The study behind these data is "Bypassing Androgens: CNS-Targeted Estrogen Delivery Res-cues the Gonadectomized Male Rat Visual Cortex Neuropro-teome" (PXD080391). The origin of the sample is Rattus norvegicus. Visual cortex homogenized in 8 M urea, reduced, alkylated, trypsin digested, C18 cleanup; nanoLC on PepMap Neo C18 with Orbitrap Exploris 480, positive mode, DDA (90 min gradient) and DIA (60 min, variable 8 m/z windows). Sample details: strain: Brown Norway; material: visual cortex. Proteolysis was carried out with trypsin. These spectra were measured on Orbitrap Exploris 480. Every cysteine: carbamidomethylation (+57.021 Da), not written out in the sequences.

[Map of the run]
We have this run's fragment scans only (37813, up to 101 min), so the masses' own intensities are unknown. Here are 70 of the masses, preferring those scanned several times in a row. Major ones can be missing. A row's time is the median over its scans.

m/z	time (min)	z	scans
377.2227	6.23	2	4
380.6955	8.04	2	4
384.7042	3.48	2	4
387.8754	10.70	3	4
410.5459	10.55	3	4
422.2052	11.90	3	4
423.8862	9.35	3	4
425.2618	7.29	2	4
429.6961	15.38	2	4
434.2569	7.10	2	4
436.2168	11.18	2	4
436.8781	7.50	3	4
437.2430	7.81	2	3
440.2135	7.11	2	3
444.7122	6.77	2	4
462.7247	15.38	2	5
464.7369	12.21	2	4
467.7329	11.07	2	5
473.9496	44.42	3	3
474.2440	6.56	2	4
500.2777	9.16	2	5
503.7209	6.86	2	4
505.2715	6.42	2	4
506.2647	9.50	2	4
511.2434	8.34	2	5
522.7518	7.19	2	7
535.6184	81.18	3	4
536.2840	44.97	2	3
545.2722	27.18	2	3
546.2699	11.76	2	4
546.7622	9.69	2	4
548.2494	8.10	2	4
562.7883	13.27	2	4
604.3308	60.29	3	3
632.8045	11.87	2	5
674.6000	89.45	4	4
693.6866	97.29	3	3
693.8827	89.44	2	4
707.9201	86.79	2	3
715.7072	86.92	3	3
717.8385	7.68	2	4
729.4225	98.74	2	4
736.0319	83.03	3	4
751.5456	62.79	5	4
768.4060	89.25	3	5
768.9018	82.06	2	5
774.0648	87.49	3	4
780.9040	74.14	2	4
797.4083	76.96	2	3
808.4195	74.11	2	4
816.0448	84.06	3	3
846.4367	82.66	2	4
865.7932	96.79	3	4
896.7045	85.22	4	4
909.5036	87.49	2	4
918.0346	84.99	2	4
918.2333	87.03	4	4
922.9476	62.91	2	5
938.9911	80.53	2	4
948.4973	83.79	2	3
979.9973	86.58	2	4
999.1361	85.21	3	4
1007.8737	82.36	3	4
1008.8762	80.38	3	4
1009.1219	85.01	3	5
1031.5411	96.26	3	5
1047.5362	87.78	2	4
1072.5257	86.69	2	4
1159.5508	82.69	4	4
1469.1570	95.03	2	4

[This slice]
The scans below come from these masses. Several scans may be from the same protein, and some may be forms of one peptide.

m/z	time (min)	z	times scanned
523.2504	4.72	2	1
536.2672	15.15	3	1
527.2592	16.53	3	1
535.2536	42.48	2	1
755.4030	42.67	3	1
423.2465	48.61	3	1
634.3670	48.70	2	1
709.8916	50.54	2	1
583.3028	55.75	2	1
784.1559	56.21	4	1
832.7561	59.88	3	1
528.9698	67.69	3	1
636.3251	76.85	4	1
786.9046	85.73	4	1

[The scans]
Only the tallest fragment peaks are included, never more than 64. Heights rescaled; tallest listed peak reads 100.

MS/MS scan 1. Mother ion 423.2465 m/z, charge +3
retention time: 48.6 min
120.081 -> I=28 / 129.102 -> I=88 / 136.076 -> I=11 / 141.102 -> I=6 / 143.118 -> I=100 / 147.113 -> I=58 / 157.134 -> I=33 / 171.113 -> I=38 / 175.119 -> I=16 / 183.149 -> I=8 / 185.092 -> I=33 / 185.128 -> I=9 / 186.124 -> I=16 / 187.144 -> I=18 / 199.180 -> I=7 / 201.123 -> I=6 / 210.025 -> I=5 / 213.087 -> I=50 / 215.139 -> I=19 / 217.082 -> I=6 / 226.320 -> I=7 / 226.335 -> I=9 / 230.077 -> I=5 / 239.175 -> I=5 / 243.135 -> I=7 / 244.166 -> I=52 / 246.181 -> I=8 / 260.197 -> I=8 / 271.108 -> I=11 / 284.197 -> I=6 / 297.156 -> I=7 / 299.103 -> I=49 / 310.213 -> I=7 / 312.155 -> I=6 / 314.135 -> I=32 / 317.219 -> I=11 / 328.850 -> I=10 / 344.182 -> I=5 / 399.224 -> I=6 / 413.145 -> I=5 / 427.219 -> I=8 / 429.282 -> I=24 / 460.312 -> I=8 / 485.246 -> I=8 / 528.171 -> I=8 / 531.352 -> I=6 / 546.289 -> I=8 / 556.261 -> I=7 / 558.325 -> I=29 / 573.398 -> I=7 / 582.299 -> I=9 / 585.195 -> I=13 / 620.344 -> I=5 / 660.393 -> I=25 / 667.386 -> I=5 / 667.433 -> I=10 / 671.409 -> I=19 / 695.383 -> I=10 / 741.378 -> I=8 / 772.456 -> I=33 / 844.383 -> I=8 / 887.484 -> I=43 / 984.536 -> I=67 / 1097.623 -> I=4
Ions assigned: 129.102 (y1-H2O+), 143.118 (a2+), 147.113 (y1+), 171.113 (b2+), 244.166 (y2+), 284.197 (b3+), 314.135 (internal PDT), 328.850 (y9+++), 344.182 (internal TLE), 427.219 (internal IPDT), 429.282 (y4+), 556.261 (internal PDTLE), 558.325 (y5+), 671.409 (y6+), 772.456 (y7+), 887.484 (y8+), 984.536 (y9+), 1097.623 (y10+)
Leading candidate: GLIPDTLEGKPK (confidence 99%)
Source protein: Serine racemase (Srr, Q76EQ0)

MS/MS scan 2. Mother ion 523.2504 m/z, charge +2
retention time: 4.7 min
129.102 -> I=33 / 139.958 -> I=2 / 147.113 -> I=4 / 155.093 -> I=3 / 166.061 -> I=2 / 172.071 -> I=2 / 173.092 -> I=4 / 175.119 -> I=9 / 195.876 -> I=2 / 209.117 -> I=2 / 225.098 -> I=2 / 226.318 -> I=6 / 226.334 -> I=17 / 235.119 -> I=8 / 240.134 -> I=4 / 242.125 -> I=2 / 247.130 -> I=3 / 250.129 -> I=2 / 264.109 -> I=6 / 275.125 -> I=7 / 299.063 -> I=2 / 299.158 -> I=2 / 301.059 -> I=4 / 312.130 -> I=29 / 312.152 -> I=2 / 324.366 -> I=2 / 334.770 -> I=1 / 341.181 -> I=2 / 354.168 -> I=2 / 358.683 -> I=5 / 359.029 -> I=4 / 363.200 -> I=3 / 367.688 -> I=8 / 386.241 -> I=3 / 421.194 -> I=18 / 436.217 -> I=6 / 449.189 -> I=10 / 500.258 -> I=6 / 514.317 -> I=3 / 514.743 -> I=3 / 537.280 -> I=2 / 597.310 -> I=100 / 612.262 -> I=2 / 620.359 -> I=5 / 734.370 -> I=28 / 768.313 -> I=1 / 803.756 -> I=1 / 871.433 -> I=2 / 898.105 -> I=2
Ions assigned: 175.119 (y1+), 225.098 (b2+), 299.158 (y5++), 312.130 (b3+), 358.683 (y6-H2O++), 367.688 (y6++), 421.194 (a4+), 449.189 (b4+), 597.310 (y5+), 734.370 (y6+)
Leading candidate: SHSHTPSHR (confidence 65%); alternatively SHSHPTSHR (confidence 20%)
The order of two neighbouring residues is in doubt.
Source protein: Serine/arginine repetitive matrix 2 (Srrm2, A0A8I6A2Y2), if the peptide is right

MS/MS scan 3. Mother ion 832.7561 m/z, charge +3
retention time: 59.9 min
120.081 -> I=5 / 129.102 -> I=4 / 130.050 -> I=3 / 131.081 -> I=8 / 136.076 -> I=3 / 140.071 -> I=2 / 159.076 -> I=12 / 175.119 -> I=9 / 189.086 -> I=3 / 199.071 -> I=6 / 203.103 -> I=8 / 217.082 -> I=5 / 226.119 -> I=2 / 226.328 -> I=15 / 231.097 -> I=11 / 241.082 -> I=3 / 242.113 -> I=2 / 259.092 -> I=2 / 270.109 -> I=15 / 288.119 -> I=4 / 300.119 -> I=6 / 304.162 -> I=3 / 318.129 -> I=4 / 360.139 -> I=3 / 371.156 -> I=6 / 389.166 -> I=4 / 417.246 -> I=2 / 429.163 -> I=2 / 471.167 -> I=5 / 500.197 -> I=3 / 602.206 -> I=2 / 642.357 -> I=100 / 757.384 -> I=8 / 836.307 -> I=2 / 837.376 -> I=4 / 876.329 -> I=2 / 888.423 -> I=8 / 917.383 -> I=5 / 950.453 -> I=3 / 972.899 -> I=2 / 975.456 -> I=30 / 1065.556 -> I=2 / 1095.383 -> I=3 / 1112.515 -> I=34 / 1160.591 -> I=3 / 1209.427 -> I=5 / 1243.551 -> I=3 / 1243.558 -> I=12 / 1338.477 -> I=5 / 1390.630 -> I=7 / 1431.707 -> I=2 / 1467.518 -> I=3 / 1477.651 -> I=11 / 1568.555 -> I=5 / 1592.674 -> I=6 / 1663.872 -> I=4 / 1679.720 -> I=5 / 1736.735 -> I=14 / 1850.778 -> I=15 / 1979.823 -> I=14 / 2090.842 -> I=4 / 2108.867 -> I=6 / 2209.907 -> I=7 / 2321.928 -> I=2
Ions assigned: 120.081 (Imm-F), 175.119 (y1+), 837.376 (y8+), 950.453 (y9+), 1065.556 (b11+), 1160.591 (y11+), 1431.707 (y14+)
Leading candidate: KGVSASSVTFTPSSPLLSSSQEGSR (confidence 60%)
Source protein: ARF GTPase-activating protein GIT1 (Git1, Q9Z272), if the peptide is right
Looks chimeric with: ASETEENGSDSFMHSMDPQLER (3+), giving 159.076 (b2+), 288.119 (b3+), 304.162 (y2+), 389.166 (b4+), 417.246 (y3+), 642.357 (y5+), 757.384 (y6+), 888.423 (y7+), 975.456 (y8+), 1112.515 (y9+), 1243.558 (y10+), 1390.630 (y11+), 1477.651 (y12+), 1592.674 (y13+), 1679.720 (y14+), 1736.735 (y15+), 1850.778 (y16+), 1979.823 (y17+), 2108.867 (y18+), 2209.907 (y19+)

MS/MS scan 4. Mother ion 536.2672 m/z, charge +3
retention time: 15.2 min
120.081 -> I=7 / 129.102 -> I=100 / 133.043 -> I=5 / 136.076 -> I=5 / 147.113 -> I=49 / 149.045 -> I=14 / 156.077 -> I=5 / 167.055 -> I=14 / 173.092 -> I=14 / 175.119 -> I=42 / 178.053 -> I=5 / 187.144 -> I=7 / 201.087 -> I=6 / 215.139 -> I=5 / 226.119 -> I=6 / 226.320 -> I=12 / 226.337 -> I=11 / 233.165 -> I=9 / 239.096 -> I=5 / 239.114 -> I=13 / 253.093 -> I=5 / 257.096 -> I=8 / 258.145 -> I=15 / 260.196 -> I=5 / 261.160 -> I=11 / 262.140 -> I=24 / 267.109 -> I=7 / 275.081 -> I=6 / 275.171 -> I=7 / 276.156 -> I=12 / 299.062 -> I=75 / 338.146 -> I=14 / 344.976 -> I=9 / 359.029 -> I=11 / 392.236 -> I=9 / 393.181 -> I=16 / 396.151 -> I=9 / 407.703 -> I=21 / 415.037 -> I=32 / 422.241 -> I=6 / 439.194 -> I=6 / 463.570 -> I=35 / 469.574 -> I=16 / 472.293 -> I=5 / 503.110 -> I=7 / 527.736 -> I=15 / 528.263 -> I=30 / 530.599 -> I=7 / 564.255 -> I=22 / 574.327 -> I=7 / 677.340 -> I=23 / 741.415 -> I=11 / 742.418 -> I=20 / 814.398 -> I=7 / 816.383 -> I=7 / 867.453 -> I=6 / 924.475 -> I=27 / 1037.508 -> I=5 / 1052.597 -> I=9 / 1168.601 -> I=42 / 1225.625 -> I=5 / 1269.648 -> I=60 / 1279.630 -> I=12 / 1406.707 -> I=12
Ions assigned: 173.092 (a2+), 175.119 (y1+), 201.087 (b2+), 338.146 (b3+), 439.194 (b4+), 469.574 (y13+++), 528.263 (y10++), 867.453 (y8+), 924.475 (y9+), 1037.508 (y10-H2O+), 1168.601 (y11+), 1269.648 (y12+), 1406.707 (y13+)
Leading candidate: AEHTLMGPGGSTHRR (confidence 99%)
Source protein: ARF GTPase-activating protein GIT1 (Git1, Q9Z272)
Looks chimeric with: EEHLCTQR (2+), giving 396.151 (b3+), 564.255 (y4+), 677.340 (y5+), 814.398 (y6+)

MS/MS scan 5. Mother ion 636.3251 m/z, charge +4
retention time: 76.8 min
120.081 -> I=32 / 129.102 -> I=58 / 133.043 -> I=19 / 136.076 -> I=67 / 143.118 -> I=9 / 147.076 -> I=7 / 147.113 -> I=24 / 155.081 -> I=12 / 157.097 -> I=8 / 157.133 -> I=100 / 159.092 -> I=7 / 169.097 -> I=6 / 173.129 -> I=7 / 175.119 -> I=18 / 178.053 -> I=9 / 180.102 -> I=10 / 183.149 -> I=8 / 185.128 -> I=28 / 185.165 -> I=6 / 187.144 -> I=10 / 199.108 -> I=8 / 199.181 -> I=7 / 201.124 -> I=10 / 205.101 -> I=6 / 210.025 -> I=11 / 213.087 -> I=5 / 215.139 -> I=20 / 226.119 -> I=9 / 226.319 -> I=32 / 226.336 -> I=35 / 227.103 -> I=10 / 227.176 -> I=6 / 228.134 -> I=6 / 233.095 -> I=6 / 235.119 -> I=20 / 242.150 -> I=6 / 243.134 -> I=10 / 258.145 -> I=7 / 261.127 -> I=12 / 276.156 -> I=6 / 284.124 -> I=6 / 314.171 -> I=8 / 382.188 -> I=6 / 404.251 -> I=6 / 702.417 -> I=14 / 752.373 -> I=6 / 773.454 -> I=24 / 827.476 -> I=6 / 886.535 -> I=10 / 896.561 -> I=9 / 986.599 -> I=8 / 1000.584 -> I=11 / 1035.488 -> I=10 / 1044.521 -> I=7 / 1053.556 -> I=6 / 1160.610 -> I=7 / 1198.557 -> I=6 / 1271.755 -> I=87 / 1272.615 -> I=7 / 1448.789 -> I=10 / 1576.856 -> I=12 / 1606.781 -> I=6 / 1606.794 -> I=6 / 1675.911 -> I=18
Ions assigned: 120.081 (Imm-F), 129.102 (y1-H2O+), 133.043 (Imm-C(cam)), 136.076 (Imm-Y), 147.113 (y1+), 157.133 (a2+), 185.128 (b2+), 258.145 (y2-H2O+), 276.156 (y2+), 284.124 (internal PDA), 314.171 (b3+), 382.188 (internal PHF), 404.251 (y3+), 702.417 (y6+), 773.454 (y7+), 886.535 (y8+), 1000.584 (y9+), 1160.610 (y10+), 1606.794 (y14+)
Leading candidate: AIELQPHFPDAYCNLANALKEK (confidence 99%)
Source protein: UDP-N-acetylglucosamine--peptide N-acetylglucosaminyltransferase 110 kDa subunit (Ogt, P56558)

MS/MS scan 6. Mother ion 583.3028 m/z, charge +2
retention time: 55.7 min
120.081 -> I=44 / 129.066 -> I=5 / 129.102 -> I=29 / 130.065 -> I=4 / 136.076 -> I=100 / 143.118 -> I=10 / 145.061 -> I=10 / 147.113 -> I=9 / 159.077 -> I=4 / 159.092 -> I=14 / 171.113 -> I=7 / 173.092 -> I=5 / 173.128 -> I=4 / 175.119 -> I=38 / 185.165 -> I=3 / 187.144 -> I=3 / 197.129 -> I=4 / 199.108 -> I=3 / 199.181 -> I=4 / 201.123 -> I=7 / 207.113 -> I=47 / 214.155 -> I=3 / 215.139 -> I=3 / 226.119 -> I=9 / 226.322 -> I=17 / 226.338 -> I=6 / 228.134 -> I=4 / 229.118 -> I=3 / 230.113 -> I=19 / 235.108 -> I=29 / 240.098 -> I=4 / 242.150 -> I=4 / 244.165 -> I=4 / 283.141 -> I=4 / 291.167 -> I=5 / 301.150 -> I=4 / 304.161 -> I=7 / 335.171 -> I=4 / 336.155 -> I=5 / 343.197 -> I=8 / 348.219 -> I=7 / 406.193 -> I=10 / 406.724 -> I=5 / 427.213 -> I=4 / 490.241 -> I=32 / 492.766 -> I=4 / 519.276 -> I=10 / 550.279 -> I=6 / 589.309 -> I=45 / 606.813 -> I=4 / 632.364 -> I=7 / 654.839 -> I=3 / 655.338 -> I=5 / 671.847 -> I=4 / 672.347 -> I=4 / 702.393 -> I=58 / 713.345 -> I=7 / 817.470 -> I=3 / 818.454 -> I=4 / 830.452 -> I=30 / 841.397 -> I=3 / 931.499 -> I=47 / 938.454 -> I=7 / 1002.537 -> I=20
Ions assigned: 136.076 (Imm-Y), 159.092 (Imm-W), 173.092 (internal AT), 175.119 (y1+), 207.113 (a2+), 214.155 (internal QL-CO), 230.113 (internal TQ), 235.108 (b2+), 242.150 (internal QL), 283.141 (internal ATQ-H2O), 301.150 (internal ATQ), 304.161 (y2+), 336.155 (b3+), 343.197 (internal TQL), 406.724 (y6-H2O++), 490.241 (y3+), 492.766 (y8-H2O++), 589.309 (y4+), 702.393 (y5+), 830.452 (y6+), 931.499 (y7+), 1002.537 (y8+)
Leading candidate: YATQLVWER (confidence 99%)
Source protein: Serine racemase (Srr, Q76EQ0)

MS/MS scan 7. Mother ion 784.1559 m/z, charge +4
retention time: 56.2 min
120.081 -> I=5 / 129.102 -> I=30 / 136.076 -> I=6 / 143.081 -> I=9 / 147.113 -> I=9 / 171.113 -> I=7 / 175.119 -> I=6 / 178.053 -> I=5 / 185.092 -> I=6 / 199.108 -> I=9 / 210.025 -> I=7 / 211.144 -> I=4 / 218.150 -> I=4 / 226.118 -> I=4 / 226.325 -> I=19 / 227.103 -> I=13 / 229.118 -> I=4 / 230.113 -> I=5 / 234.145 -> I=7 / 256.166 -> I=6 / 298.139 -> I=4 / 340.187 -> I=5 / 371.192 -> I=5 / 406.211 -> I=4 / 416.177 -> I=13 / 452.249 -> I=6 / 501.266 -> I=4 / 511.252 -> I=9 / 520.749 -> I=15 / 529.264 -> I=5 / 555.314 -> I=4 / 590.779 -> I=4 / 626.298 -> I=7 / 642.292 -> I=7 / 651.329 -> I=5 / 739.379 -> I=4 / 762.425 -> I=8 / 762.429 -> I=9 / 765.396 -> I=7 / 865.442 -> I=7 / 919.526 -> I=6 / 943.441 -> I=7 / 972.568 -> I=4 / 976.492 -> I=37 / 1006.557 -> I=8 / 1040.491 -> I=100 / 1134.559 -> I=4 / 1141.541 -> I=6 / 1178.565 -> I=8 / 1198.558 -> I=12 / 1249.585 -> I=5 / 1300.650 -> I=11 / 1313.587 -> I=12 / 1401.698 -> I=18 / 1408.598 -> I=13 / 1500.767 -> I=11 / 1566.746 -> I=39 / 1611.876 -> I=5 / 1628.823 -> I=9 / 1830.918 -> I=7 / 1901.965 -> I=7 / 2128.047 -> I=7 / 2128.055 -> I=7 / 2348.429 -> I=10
Ions assigned: 129.102 (y1-H2O+), 147.113 (y1+), 199.108 (b2-NH3+), 234.145 (y2+), 555.314 (b5+), 865.442 (y17++), 919.526 (b9+), 943.441 (y10-NH3+), 1006.557 (b10+), 1300.650 (y13+), 1401.698 (y14+), 1500.767 (y15+), 1628.823 (y16+), 1830.918 (y18+), 1901.965 (y19+), 2128.055 (y21+)
Leading candidate: SKPELPPGLSPEATTQVTPSRPDSGEAGLSK (confidence 90%)
Source protein: PYM homolog 1, exon junction complex associated factor (Pym1, A0ABK0LHF8)
Looks chimeric with: AALDGTPGM[Oxidation]IGYGMAK (2+), giving 143.081 (b2+), 218.150 (y2+), 256.166 (b3+), 371.192 (b4+), 406.211 (y4+), 529.264 (b6+), 626.298 (y6+), 739.379 (y7+), 1040.491 (y10+), 1141.541 (y11+), 1198.558 (y12+), 1313.587 (y13+)

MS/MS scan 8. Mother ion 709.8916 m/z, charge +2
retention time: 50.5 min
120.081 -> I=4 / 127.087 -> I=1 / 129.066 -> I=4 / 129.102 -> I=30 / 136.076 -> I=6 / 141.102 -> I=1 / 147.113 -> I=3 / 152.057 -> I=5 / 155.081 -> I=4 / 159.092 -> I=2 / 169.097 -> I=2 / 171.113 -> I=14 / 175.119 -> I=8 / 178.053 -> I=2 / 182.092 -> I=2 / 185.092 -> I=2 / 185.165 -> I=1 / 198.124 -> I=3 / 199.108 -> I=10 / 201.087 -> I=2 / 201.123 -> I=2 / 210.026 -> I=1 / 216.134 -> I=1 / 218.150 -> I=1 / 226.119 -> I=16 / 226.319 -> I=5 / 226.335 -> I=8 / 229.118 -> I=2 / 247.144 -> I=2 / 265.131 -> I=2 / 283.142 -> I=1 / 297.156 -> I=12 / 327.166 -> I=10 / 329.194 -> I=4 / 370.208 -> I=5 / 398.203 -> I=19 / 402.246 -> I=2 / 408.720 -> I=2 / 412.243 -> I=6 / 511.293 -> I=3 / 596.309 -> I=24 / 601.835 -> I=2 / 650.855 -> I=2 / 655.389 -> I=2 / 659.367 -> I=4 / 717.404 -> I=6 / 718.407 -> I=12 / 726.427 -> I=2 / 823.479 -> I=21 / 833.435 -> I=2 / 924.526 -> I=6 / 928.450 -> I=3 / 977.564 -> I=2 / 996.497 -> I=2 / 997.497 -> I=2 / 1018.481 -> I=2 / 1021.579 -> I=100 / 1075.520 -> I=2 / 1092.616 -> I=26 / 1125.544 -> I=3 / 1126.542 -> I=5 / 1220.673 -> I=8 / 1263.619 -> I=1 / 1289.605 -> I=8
Ions assigned: 127.087 (internal GP-CO), 141.102 (internal AP-CO), 155.081 (internal GP), 169.097 (internal AP), 171.113 (a2+), 175.119 (y1+), 198.124 (internal PQ-CO), 199.108 (b2+), 226.119 (internal PQ), 283.142 (internal PAN), 297.156 (internal PQA), 327.166 (b3+), 329.194 (y3+), 370.208 (a4+), 398.203 (b4+), 412.243 (y8++), 511.293 (y10++), 596.309 (b6+), 601.835 (y12-H2O++), 650.855 (y13-NH3++), 655.389 (y6+), 659.367 (y13++), 726.427 (y7+), 823.479 (y8+), 924.526 (y9+), 1021.579 (y10+), 1092.616 (y11+), 1220.673 (y12+)
Leading candidate: TPQAPTPANLVGPR (confidence 99%)
Source protein: Serine/arginine repetitive matrix 2 (Srrm2, A0A8I6A2Y2)

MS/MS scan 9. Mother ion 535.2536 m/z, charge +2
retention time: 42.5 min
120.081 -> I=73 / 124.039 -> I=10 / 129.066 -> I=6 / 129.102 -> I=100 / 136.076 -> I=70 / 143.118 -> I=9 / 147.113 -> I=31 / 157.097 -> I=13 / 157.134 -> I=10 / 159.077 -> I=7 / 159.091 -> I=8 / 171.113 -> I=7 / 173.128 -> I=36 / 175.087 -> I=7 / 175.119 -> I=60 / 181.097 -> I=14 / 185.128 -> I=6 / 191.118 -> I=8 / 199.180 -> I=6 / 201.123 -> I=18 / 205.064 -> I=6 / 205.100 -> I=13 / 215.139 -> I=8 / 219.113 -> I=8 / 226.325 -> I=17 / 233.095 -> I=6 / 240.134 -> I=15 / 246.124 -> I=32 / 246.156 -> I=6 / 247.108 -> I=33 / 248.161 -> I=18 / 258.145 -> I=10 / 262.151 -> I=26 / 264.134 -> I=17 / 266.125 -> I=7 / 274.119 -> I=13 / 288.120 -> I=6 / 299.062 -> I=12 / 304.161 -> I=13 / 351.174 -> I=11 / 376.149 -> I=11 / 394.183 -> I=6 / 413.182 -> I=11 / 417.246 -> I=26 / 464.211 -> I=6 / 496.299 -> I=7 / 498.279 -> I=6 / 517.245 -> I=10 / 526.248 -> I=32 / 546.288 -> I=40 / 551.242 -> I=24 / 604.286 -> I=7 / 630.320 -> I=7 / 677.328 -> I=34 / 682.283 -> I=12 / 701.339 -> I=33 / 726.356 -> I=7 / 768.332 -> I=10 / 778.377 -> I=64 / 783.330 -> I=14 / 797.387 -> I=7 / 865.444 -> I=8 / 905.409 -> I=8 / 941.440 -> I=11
Ions assigned: 136.076 (Imm-Y), 175.119 (y1+), 264.134 (a2+), 274.119 (b2-H2O+), 304.161 (y2+), 376.149 (b3-NH3+), 417.246 (y3+), 526.248 (precursor-H2O++), 546.288 (y4+), 677.328 (y5+), 778.377 (y6+), 941.440 (y7+)
Leading candidate: QYTMELER (confidence 99%)
Source protein: UDP-N-acetylglucosamine--peptide N-acetylglucosaminyltransferase 110 kDa subunit (Ogt, P56558)

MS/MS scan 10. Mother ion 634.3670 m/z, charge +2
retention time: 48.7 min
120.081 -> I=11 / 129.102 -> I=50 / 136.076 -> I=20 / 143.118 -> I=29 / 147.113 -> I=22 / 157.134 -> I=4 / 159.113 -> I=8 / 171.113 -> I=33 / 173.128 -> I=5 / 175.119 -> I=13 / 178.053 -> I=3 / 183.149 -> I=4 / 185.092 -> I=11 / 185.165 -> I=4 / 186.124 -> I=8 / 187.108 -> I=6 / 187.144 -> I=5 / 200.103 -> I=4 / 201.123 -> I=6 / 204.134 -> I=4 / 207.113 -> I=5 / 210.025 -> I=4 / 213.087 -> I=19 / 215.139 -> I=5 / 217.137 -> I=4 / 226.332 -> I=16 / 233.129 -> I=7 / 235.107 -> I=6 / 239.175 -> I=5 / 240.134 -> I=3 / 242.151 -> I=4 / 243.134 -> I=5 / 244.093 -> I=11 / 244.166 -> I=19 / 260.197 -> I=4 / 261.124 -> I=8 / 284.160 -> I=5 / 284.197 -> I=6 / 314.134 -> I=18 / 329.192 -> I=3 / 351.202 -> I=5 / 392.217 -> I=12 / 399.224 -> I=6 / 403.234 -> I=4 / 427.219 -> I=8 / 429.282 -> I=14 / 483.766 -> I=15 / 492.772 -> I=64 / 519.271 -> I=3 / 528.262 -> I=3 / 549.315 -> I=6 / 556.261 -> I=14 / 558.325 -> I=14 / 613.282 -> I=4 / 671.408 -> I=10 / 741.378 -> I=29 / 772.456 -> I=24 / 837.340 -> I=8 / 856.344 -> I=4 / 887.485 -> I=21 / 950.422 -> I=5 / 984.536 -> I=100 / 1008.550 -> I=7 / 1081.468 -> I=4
The same neutral mass as scan 1, in a different charge state and at about the same time. Recurring here: scan 1's y1+, y2+, y4+, y5+, y6+, y7+, y8+ and y9+.
Ions assigned: 129.102 (y1-H2O+), 143.118 (a2+), 147.113 (y1+), 171.113 (b2+), 185.092 (internal PD-CO), 186.124 (internal GK), 187.144 (internal TL-CO), 213.087 (internal PD), 215.139 (internal TL), 243.134 (internal LE), 244.166 (y2+), 284.197 (b3+), 314.134 (internal PDT), 427.219 (internal IPDT), 429.282 (y4+), 483.766 (y9-H2O++), 492.772 (y9++), 549.315 (y10++), 556.261 (internal PDTLE), 558.325 (y5+), 613.282 (internal PDTLEG), 671.408 (y6+), 772.456 (y7+), 887.485 (y8+), 984.536 (y9+)
Leading candidate: GLIPDTLEGKPK (confidence 99%)
Source protein: Serine racemase (Srr, Q76EQ0)

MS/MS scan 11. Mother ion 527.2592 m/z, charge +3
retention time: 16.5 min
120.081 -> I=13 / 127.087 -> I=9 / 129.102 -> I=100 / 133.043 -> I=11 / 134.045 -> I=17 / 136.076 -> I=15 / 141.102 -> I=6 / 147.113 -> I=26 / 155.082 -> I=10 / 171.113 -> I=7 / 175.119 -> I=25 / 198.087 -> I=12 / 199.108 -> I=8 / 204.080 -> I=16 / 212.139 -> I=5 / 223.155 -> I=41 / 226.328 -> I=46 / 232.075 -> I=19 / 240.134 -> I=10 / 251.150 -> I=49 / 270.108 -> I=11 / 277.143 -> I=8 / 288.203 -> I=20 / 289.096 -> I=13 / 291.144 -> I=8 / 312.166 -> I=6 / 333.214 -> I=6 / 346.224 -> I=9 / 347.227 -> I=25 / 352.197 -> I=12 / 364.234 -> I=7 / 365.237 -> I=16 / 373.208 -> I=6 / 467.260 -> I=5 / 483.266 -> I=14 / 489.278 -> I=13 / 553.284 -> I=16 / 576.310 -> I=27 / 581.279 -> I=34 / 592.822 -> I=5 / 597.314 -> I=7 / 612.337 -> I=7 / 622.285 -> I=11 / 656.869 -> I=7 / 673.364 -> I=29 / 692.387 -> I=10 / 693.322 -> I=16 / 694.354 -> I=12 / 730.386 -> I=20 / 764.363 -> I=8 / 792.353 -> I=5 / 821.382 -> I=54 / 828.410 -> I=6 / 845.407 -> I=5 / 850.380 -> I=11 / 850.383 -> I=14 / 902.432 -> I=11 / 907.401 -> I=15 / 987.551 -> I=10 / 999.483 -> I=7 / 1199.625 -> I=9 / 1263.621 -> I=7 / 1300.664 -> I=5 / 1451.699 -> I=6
Ions assigned: 175.119 (y1+), 270.108 (internal PGD), 277.143 (b2-NH3+), 291.144 (b5++), 489.278 (y4+), 553.284 (a5+), 576.310 (y5+), 581.279 (b5+), 673.364 (y6+), 730.386 (y7+), 845.407 (y8+), 850.380 (b8+), 902.432 (y9+), 907.401 (b9+), 999.483 (y10+)
Leading candidate: HRESAPGDGPSTVNR (confidence 99%)
Source protein: Ubiquitin-associated protein 2 (Ubap2, A0A0G2JYI7)

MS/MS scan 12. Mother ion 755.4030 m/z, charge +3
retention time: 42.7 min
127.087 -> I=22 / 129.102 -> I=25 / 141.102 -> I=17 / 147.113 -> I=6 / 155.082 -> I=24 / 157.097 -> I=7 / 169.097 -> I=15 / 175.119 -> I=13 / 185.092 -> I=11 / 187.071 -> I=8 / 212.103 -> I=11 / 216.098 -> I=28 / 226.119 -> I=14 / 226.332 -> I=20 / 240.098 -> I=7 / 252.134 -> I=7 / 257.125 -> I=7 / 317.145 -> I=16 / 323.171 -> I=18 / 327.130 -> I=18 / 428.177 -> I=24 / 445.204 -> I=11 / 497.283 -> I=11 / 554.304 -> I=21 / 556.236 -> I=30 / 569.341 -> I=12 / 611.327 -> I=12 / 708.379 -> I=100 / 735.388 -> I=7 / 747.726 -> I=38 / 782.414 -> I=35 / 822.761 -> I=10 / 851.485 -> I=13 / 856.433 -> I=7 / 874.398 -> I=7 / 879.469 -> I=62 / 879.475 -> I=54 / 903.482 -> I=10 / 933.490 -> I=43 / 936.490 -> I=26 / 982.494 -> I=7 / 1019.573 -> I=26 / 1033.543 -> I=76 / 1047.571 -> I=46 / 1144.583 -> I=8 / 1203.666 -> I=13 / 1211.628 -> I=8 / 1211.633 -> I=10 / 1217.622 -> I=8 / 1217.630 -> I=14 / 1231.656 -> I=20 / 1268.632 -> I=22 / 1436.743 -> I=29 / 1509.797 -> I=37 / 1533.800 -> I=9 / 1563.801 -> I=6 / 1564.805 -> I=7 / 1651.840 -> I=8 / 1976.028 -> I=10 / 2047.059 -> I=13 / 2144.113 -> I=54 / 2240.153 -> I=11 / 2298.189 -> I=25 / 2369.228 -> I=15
Ions assigned: 175.119 (y1+), 212.103 (internal PGG), 226.119 (internal GPA), 252.134 (internal PGP), 257.125 (internal AQG), 323.171 (internal PGPA), 497.283 (y5+), 782.414 (y8+), 851.485 (a10+), 879.469 (y9+), 879.475 (b10+), 936.490 (y10+), 1019.573 (a12+), 1033.543 (y11+), 1047.571 (b12+), 1203.666 (a14+), 1217.630 (y13+), 1231.656 (b14+)
Leading candidate: AAQGARPGGLPAPSPGPPTSPGPAR (confidence 90%)
Source protein: Tetratricopeptide repeat domain 9B (Ttc9b, D3ZTK0)

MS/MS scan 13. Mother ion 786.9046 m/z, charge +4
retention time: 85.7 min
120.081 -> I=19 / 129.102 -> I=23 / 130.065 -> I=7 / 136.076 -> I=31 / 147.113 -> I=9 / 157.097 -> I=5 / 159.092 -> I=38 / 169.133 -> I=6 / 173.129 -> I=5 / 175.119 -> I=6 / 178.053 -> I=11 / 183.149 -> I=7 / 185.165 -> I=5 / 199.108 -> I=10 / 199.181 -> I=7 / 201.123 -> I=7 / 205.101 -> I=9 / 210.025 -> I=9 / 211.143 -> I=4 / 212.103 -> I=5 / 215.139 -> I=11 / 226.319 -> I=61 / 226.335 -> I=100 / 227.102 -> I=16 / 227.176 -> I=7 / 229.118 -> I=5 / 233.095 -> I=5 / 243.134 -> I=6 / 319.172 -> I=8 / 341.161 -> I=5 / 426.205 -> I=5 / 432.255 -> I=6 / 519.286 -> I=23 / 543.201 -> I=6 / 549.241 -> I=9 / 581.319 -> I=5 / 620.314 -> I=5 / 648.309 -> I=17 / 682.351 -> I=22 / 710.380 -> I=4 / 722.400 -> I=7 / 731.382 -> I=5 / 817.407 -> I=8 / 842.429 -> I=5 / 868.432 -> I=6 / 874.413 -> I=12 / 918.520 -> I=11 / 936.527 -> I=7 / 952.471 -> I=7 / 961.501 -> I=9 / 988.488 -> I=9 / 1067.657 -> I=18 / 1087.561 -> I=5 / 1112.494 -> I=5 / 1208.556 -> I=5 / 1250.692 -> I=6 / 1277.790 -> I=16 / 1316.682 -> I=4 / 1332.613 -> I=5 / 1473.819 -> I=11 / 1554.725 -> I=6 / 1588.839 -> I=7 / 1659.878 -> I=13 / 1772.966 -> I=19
Ions assigned: no ion series assigned
Leading candidate: not identified

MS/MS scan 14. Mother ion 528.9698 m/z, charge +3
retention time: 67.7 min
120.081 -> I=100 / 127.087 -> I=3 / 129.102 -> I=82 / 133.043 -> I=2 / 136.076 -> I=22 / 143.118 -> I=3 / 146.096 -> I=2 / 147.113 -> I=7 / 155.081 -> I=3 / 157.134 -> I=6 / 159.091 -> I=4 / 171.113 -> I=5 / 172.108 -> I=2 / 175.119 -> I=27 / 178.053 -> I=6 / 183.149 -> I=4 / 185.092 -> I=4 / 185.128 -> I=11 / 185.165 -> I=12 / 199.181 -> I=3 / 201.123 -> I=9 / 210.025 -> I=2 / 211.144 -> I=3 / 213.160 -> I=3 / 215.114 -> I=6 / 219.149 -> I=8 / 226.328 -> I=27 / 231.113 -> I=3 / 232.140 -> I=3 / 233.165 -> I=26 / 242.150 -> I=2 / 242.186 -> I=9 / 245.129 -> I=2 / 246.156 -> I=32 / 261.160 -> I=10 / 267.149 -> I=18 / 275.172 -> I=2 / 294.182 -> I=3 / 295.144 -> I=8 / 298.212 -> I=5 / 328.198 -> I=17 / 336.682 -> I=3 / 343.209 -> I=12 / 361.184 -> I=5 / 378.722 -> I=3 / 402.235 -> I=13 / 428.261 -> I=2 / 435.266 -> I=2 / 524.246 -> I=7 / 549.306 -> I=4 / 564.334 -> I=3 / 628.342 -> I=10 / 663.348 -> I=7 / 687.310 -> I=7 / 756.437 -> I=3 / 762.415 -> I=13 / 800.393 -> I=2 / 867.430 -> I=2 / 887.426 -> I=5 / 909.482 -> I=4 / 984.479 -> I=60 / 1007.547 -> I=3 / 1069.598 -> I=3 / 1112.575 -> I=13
Ions assigned: 120.081 (Imm-F), 136.076 (Imm-Y), 175.119 (y1+), 185.092 (internal PS), 185.165 (internal VI-CO), 201.123 (internal SL), 213.160 (internal VI), 233.165 (a2+), 242.186 (internal IK), 246.156 (y2+), 261.160 (b2+), 361.184 (y3+), 524.246 (y4+), 687.310 (y5+), 800.393 (y6+), 887.426 (y7+), 984.479 (y8+), 1112.575 (y9+)
Leading candidate: LFVIKPSLYYDAR (confidence 90%)
Source protein: NADH dehydrogenase [ubiquinone] 1 beta subcomplex subunit 5, mitochondrial (Ndufb5, D4A565)

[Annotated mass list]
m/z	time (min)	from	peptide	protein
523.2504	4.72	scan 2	SHSHTPSHR (uncertain)	Srrm2, if the peptide is right
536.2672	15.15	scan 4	AEHTLMGPGGSTHRR	Git1
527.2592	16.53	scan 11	HRESAPGDGPSTVNR	Ubap2
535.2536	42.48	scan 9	QYTMELER	Ogt
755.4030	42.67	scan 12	AAQGARPGGLPAPSPGPPTSPGPAR	Ttc9b
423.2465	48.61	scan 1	GLIPDTLEGKPK	Srr
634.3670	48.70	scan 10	GLIPDTLEGKPK	Srr
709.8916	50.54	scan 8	TPQAPTPANLVGPR	Srrm2
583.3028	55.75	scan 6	YATQLVWER	Srr
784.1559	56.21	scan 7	SKPELPPGLSPEATTQVTPSRPDSGEAGLSK	Pym1
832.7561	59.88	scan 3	KGVSASSVTFTPSSPLLSSSQEGSR (uncertain)	Git1, if the peptide is right
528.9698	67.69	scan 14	LFVIKPSLYYDAR	Ndufb5
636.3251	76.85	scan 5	AIELQPHFPDAYCNLANALKEK	Ogt
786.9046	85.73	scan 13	unknown	-

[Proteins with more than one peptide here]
- Scans 1, 6 and 10: 2 peptides of Serine racemase (Srr, Q76EQ0). These scans cover residues 66-77 and 269-277 of its 333 residues.
- Scans 5 and 9: 2 peptides of UDP-N-acetylglucosamine--peptide N-acetylglucosaminyltransferase 110 kDa subunit (Ogt, P56558). These scans cover residues 275-296 and 1001-1008 of its 1036 residues.